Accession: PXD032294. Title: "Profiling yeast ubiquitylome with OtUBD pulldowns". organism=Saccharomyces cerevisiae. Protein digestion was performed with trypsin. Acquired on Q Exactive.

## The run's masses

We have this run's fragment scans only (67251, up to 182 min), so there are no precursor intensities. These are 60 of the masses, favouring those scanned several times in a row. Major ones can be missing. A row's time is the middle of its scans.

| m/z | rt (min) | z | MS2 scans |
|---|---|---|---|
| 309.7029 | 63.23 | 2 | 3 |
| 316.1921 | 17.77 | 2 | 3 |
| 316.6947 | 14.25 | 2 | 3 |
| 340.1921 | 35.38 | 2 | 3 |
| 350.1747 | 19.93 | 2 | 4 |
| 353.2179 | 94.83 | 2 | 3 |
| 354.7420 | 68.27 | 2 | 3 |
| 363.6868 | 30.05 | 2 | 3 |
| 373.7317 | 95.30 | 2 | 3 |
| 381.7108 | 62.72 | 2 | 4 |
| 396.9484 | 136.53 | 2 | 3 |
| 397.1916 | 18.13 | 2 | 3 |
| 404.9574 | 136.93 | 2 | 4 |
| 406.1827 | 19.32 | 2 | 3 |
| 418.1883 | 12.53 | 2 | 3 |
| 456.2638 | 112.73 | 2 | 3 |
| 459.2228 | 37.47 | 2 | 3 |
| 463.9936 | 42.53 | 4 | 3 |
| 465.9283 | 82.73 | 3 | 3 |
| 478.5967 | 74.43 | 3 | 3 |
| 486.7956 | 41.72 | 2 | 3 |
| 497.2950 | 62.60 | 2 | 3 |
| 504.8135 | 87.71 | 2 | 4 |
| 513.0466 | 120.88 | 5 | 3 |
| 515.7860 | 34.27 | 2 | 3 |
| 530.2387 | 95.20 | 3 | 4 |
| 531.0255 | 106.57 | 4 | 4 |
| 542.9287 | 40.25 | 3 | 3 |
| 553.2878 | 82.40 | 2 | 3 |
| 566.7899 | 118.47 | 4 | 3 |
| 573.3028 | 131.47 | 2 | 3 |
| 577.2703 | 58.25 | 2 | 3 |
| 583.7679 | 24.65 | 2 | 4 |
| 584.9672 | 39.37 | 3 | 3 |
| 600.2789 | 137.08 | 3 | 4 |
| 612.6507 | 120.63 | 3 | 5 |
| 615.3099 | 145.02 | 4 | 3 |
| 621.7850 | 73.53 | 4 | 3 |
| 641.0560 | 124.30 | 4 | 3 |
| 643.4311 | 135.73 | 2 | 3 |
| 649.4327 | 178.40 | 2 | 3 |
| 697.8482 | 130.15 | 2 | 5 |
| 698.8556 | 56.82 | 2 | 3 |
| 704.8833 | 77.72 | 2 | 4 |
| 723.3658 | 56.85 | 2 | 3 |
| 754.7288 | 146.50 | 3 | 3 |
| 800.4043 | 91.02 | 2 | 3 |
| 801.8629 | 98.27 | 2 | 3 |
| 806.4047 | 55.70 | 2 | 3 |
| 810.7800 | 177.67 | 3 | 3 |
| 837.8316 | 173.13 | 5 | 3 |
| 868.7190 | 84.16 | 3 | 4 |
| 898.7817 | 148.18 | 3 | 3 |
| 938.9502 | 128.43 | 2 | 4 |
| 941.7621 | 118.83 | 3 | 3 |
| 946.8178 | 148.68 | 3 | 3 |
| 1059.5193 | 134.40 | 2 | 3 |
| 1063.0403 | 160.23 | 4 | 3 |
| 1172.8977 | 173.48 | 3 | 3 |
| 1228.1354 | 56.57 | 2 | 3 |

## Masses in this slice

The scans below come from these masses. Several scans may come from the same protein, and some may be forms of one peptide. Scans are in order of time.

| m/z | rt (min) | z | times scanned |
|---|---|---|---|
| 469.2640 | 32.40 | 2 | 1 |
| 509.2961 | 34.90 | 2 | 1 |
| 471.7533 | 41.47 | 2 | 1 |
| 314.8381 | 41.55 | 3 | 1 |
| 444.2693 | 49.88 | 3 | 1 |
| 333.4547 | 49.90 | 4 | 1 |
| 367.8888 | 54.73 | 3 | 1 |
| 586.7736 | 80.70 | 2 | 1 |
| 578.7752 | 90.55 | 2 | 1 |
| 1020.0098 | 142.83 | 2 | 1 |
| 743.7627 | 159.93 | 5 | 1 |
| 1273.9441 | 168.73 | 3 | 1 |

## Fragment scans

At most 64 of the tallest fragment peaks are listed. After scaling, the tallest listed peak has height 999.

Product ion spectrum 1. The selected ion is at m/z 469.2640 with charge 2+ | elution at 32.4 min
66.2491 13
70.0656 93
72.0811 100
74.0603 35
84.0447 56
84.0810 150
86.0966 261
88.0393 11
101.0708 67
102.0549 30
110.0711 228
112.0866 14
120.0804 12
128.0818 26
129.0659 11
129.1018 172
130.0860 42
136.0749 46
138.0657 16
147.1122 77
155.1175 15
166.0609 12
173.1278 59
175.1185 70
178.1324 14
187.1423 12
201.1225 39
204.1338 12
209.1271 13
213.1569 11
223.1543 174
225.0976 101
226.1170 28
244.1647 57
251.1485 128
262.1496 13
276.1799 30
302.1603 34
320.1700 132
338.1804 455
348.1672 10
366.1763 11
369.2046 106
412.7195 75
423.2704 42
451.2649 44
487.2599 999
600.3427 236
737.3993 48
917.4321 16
What each peak is: 175.1185 is y(1) | 262.1496 is y(2) | 487.2599 is y(4) | 600.3427 is y(5) | 737.3993 is y(6) | 369.2046 is y(6)^2 | 412.7195 is y(7)^2 | 201.1225 is b(2) | 338.1804 is b(3) | 451.2649 is b(4) | 320.1700 is b(3)-H2O | 173.1278 is a(2) | 423.2704 is a(4) | 223.1543 is internal HI-CO | 225.0976 is internal SH | 226.1170 is internal PQ | 251.1485 is internal HI | 70.0656 is imm(P) | 84.0447 is imm(Q-NH3) | 86.0966 is imm(L/I) | 101.0708 is imm(Q) | 110.0711 is imm(H) | 112.0866 is imm(R-NH3)
ID: LSHIPQSR
Confidence: 99%

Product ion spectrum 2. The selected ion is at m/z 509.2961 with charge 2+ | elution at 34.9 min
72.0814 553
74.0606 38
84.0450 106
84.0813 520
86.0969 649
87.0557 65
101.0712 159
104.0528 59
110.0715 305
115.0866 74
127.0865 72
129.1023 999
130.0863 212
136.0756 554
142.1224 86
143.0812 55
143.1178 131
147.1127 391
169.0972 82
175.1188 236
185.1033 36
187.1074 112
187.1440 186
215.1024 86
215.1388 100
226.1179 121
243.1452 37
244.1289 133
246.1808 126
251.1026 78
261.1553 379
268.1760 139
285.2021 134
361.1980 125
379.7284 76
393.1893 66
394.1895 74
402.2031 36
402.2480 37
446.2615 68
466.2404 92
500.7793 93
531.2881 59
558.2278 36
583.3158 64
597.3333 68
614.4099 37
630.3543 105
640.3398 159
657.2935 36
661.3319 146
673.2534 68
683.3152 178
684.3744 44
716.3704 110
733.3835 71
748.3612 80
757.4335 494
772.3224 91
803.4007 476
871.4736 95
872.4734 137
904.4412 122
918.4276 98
What each peak is: 147.1127 is y(1) | 261.1553 is y(2) | 733.3835 is y(6) | 285.2021 is b(2) | 757.4335 is b(6) | 871.4736 is b(7) | 129.1023 is y(1)-H2O | 130.0863 is y(1)-NH3 | 243.1452 is y(2)-H2O | 244.1289 is y(2)-NH3 | 268.1760 is b(2)-NH3 | 500.7793 is precursor-NH3^2 | 84.0813 is imm(K-NH3) | 86.0969 is imm(L/I) | 87.0557 is imm(N)
ID: KRPFLDNK
Confidence: 90%
Likely also present: VDYGHAEVK, charge 2, m/z 509.25; its peaks: 215.1024 is b(2) | 246.1808 is y(2) | 446.2615 is y(4) | 583.3158 is y(5) | 640.3398 is y(6) | 772.3224 is b(7) | 803.4007 is y(7) | 918.4276 is y(8)

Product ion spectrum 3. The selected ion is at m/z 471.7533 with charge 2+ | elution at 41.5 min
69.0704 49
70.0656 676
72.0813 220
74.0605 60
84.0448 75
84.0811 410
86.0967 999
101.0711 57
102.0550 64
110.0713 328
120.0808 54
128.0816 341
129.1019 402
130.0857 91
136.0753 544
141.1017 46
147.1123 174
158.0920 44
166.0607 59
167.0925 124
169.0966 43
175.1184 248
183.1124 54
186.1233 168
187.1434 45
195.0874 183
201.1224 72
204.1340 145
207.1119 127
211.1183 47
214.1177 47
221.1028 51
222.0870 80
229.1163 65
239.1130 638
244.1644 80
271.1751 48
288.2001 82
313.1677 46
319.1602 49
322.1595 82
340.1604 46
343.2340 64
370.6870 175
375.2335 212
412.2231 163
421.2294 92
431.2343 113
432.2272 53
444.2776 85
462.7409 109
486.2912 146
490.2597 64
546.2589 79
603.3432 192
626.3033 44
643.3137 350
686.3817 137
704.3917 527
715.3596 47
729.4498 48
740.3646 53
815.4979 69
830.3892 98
What each peak is: 175.1184 is y(1) | 375.2335 is y(3) | 490.2597 is y(4) | 603.3432 is y(5) | 704.3917 is y(6) | 421.2294 is y(7)^2 | 239.1130 is b(2) | 340.1604 is b(3) | 158.0920 is y(1)-NH3 | 686.3817 is y(6)-H2O | 412.2231 is y(7)-H2O^2 | 221.1028 is b(2)-H2O | 74.0605 is a(1) | 211.1183 is a(2) | 86.0967 is imm(L/I) | 110.0713 is imm(H)
ID: THTIDLSR
Confidence: 99%

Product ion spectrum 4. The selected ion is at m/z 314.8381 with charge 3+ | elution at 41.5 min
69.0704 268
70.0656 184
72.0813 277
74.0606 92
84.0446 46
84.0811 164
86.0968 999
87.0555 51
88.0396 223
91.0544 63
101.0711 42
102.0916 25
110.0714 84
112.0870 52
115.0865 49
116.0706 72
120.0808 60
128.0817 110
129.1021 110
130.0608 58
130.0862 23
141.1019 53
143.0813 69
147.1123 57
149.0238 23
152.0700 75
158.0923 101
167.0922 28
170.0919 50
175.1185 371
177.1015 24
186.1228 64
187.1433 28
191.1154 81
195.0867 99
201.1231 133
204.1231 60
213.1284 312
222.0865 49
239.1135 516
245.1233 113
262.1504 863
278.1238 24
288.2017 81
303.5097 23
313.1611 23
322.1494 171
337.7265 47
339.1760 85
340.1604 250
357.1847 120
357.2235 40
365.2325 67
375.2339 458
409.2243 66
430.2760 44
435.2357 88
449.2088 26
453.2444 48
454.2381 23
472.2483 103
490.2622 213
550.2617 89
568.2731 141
Same neutral mass as scan 3, at another charge and at about the same time. Recurring here: scan 3's b(2), b(3), y(1), y(3) and y(4).
What each peak is: 175.1185 is y(1) | 262.1504 is y(2) | 375.2339 is y(3) | 490.2622 is y(4) | 239.1135 is b(2) | 340.1604 is b(3) | 453.2444 is b(4) | 568.2731 is b(5) | 158.0923 is y(1)-NH3 | 245.1233 is y(2)-NH3 | 357.2235 is y(3)-H2O | 472.2483 is y(4)-H2O | 322.1494 is b(3)-H2O | 435.2357 is b(4)-H2O | 550.2617 is b(5)-H2O | 74.0606 is a(1) | 201.1231 is internal LS | 86.0968 is imm(L/I) | 88.0396 is imm(D) | 110.0714 is imm(H) | 112.0870 is imm(R-NH3)
ID: THTIDLSR
Confidence: 99%

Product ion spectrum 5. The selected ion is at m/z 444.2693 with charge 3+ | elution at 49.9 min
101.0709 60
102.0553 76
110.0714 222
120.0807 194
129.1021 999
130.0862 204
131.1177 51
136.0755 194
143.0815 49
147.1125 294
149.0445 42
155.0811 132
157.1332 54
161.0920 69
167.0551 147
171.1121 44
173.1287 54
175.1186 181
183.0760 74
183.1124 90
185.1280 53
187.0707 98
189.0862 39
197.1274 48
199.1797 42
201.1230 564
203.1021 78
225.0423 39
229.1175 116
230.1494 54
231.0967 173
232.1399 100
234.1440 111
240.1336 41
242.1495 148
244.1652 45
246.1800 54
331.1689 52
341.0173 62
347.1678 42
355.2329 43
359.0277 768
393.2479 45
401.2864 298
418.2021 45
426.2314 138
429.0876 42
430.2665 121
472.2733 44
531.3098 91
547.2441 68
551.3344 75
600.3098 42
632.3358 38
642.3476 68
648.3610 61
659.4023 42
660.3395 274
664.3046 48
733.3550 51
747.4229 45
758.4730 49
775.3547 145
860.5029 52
What each peak is: 147.1125 is y(1) | 648.3610 is y(5) | 747.4229 is y(6) | 860.5029 is y(7) | 551.3344 is y(9)^2 | 230.1494 is b(2) | 129.1021 is y(1)-H2O | 130.0862 is y(1)-NH3 | 101.0709 is imm(Q) | 110.0714 is imm(H)
ID: TKLQLVHINHK
Confidence: 90%

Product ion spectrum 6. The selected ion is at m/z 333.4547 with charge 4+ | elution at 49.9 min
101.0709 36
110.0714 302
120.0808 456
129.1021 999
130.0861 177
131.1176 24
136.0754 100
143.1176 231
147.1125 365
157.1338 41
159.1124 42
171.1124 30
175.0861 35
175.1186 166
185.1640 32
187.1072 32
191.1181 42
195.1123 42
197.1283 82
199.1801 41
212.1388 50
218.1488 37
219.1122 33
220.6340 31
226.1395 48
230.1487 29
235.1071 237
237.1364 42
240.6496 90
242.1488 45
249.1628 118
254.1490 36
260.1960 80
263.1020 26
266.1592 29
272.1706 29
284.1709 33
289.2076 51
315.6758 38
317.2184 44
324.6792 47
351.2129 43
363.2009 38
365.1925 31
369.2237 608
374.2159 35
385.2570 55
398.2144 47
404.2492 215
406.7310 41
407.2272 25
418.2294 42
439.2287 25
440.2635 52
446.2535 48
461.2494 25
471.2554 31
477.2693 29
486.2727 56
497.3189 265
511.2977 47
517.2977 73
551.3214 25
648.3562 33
Same neutral mass as scan 5, at another charge and at about the same time. Shared peaks include that scan's b(2), y(1) and y(5).
What each peak is: 147.1125 is y(1) | 284.1709 is y(2) | 398.2144 is y(3) | 511.2977 is y(4) | 648.3562 is y(5) | 324.6792 is y(5)^2 | 374.2159 is y(6)^2 | 230.1487 is b(2) | 129.1021 is y(1)-H2O | 130.0861 is y(1)-NH3 | 266.1592 is y(2)-H2O | 486.2727 is y(8)-NH3^2 | 212.1388 is b(2)-H2O | 101.0709 is imm(Q) | 110.0714 is imm(H)
ID: TKLQLVHINHK
Confidence: 99%

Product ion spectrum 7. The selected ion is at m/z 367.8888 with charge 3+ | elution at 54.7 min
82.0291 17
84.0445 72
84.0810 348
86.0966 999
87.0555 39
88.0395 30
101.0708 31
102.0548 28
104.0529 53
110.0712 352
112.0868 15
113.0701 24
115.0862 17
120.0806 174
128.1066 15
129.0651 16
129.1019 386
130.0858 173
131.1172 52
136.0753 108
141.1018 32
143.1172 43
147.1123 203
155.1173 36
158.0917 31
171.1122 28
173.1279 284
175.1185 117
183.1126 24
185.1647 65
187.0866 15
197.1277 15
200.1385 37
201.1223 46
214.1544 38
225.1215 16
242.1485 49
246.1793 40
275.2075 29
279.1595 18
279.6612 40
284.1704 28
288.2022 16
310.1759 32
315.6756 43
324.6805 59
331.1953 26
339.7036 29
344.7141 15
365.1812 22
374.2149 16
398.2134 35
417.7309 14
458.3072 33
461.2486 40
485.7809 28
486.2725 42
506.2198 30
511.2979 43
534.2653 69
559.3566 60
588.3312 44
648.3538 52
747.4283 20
Against scan 5, this peptide measures about 229.14 Da lighter. Recurring here: that scan's y(1), y(5) and y(6).
What each peak is: 147.1123 is y(1) | 284.1704 is y(2) | 398.2134 is y(3) | 511.2979 is y(4) | 648.3538 is y(5) | 324.6805 is y(5)^2 | 747.4283 is y(6) | 374.2149 is y(6)^2 | 242.1485 is b(2) | 129.1019 is y(1)-H2O | 130.0858 is y(1)-NH3 | 486.2725 is y(8)-NH3^2 | 225.1215 is b(2)-NH3 | 214.1544 is a(2) | 84.0445 is imm(Q-NH3) | 84.0810 is imm(K-NH3) | 86.0966 is imm(L/I) | 87.0555 is imm(N) | 101.0708 is imm(Q) | 110.0712 is imm(H)
ID: LQLVHINHK
Confidence: 99%

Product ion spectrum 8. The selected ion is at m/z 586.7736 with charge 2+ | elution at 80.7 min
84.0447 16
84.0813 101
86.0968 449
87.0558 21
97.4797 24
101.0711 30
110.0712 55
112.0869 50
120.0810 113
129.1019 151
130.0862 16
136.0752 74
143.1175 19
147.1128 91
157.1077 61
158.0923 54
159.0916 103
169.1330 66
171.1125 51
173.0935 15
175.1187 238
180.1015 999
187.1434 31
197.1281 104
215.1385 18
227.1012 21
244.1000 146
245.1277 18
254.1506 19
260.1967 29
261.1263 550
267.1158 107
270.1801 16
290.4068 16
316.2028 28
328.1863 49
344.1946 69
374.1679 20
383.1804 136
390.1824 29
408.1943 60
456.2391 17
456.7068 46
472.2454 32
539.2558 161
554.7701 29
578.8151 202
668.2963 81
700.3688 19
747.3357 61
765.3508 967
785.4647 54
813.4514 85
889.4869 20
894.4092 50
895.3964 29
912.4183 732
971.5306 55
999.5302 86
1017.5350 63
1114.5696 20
What each peak is: 175.1187 is y(1) | 539.2558 is y(5) | 668.2963 is y(6) | 765.3508 is y(7) | 383.1804 is y(7)^2 | 912.4183 is y(8) | 261.1263 is b(2) | 408.1943 is b(3) | 157.1077 is y(1)-H2O | 158.0923 is y(1)-NH3 | 747.3357 is y(7)-H2O | 894.4092 is y(8)-H2O | 895.3964 is y(8)-NH3 | 197.1281 is b(2)-CH4SO | 344.1946 is b(3)-CH4SO | 390.1824 is b(3)-H2O | 554.7701 is precursor-CH4SO^2 | 227.1012 is internal PE | 245.1277 is internal FP | 374.1679 is internal FPE | 84.0447 is imm(E-H2O) | 86.0968 is imm(L/I) | 112.0869 is imm(R-NH3) | 120.0810 is imm(F) | 136.0752 is imm(Y)
ID: LM[+15.9949]FPEGSGYR
Confidence: 99%

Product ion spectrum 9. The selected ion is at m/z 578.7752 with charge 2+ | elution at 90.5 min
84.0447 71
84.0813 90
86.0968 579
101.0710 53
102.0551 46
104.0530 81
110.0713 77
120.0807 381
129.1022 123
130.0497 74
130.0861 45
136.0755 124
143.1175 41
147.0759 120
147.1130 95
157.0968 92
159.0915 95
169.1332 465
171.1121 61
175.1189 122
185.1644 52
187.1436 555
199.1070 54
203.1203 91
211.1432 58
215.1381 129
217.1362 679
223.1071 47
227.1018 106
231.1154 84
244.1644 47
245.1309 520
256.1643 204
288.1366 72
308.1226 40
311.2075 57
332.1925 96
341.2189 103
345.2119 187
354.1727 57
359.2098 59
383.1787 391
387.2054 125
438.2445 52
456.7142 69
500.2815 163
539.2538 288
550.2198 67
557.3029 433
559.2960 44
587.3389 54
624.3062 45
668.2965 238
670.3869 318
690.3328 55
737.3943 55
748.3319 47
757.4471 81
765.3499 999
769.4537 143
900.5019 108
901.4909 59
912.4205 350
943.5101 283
Against scan 8, this peptide measures about 16.00 Da lighter. The peaks in common include scan 8's y(1), y(5), y(6), y(7), y(7)^2 and y(8). Moved by the same mass: scan 8's b(2) to 245.1309.
What each peak is: 175.1189 is y(1) | 539.2538 is y(5) | 668.2965 is y(6) | 765.3499 is y(7) | 383.1787 is y(7)^2 | 912.4205 is y(8) | 456.7142 is y(8)^2 | 245.1309 is b(2) | 748.3319 is y(7)-NH3 | 217.1362 is a(2) | 199.1070 is internal PE-CO | 227.1018 is internal PE | 308.1226 is internal SGY | 84.0447 is imm(E-H2O) | 86.0968 is imm(L/I) | 102.0551 is imm(E) | 104.0530 is imm(M) | 120.0807 is imm(F) | 136.0755 is imm(Y)
ID: LMFPEGSGYR
Confidence: 99%
Likely also present: VGVMVLGPAGAGK, charge 2, m/z 578.33; its peaks: 147.1130 is y(1) | 157.0968 is b(2) | 256.1643 is b(3) | 332.1925 is y(4) | 387.2054 is b(4) | 500.2815 is y(6) | 557.3029 is y(7) | 670.3869 is y(8) | 769.4537 is y(9)

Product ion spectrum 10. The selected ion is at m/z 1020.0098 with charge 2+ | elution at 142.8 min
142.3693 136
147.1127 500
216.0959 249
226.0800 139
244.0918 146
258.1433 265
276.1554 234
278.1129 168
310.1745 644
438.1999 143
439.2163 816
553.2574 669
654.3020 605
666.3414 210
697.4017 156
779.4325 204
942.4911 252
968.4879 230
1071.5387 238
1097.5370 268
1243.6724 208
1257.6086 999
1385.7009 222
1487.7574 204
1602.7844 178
What each peak is: 147.1127 is y(1) | 276.1554 is y(2) | 666.3414 is y(5) | 779.4325 is y(6) | 942.4911 is y(7) | 1071.5387 is y(8) | 1257.6086 is y(9) | 1385.7009 is y(10) | 310.1745 is b(3) | 439.2163 is b(4) | 553.2574 is b(5) | 654.3020 is b(6) | 968.4879 is b(8) | 1097.5370 is b(9) | 258.1433 is y(2)-H2O | 216.0959 is internal NT | 226.0800 is internal EN-H2O | 244.0918 is internal EN | 278.1129 is internal NY
ID: [-17.0265]-QVVENTKWEYLLNYEK
Confidence: 99%

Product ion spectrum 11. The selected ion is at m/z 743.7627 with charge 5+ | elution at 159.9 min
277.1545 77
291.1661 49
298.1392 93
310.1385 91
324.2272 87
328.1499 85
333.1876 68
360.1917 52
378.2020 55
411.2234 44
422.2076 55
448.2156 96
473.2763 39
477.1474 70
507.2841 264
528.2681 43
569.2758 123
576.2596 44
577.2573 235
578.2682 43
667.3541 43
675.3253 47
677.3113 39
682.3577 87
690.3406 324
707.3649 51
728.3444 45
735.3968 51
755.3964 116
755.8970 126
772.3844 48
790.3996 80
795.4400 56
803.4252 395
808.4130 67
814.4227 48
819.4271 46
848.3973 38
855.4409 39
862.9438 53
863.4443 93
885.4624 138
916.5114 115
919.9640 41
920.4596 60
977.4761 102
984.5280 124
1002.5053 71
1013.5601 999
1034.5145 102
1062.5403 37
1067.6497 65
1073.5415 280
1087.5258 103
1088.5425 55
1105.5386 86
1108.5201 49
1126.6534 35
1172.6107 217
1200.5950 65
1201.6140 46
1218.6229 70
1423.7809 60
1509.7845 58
What each peak is: 291.1661 is y(3) | 422.2076 is y(4) | 569.2758 is y(5) | 682.3577 is y(6) | 795.4400 is y(7) | 1509.7845 is y(13) | 755.3964 is y(13)^2 | 819.4271 is y(15)^2 | 862.9438 is y(16)^2 | 920.4596 is y(17)^2 | 977.4761 is y(18)^2 | 1108.5201 is y(20)^2 | 848.3973 is y(23)^3 | 855.4409 is b(8) | 1002.5053 is b(9) | 1073.5415 is b(10) | 1172.6107 is b(11) | 528.2681 is b(10)-H2O^2 | 310.1385 is internal PTE-H2O | 328.1499 is internal PTE | 477.1474 is internal PTEC[+45.9877] | 667.3541 is internal PLVHGY | 755.8970 is y(13)^2 13C | 863.4443 is y(16)^2 13C
ID: TSPLVHGYFAVPTEC[+45.9877]LNDSGAPHTLEHLIFMGSK
Confidence: 90%

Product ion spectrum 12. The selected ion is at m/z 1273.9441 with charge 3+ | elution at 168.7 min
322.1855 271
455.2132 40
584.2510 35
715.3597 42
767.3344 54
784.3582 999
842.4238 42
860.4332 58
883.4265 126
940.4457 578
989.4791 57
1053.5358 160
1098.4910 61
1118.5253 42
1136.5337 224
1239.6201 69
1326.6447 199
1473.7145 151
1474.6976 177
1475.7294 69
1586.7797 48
What each peak is: 322.1855 is y(2) | 784.3582 is y(6) | 883.4265 is y(7) | 940.4457 is y(8) | 1053.5358 is y(9) | 1239.6201 is y(10) | 1326.6447 is y(11) | 1473.7145 is y(12) | 1586.7797 is y(13) | 860.4332 is b(8) | 989.4791 is b(9) | 1136.5337 is b(10) | 1475.7294 is b(13) | 767.3344 is y(6)-NH3 | 842.4238 is b(8)-H2O | 1118.5253 is b(10)-H2O | 455.2132 is internal PELD | 584.2510 is internal PELDE
ID: DKVTESTVEFPELDESQGELLFSWIGVPYSDFR
Confidence: 90%

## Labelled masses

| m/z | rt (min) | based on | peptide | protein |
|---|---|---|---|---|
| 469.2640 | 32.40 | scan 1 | LSHIPQSR | YOL098C |
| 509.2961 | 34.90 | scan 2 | KRPFLDNK | YOL098C |
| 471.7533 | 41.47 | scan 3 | THTIDLSR | YOL098C |
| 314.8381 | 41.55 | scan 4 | THTIDLSR | YOL098C |
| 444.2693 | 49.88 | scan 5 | TKLQLVHINHK | YOL098C |
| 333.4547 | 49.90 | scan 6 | TKLQLVHINHK | YOL098C |
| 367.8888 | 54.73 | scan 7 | LQLVHINHK | YOL098C |
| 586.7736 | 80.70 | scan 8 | LM[+15.9949]FPEGSGYR | YOL098C |
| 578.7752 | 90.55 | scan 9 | LMFPEGSGYR | YOL098C |
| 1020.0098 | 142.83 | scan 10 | [-17.0265]-QVVENTKWEYLLNYEK | YOL098C |
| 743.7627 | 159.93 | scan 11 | TSPLVHGYFAVPTEC[+45.9877]LNDSGAPHTLEHLIFMGSK | YOL098C |
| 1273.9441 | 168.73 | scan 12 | DKVTESTVEFPELDESQGELLFSWIGVPYSDFR | YOL098C |

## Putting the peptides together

- Scans 1, 2, 3, 4, 5, 6, 7, 8, 9, 10, 11 and 12: 9 peptides of Uncharacterized protein YOL098C (YOL098C, Q12496). These scans cover residues 27-71, 172-181, 246-294, 366-373 and 376-391 of its 1037 residues.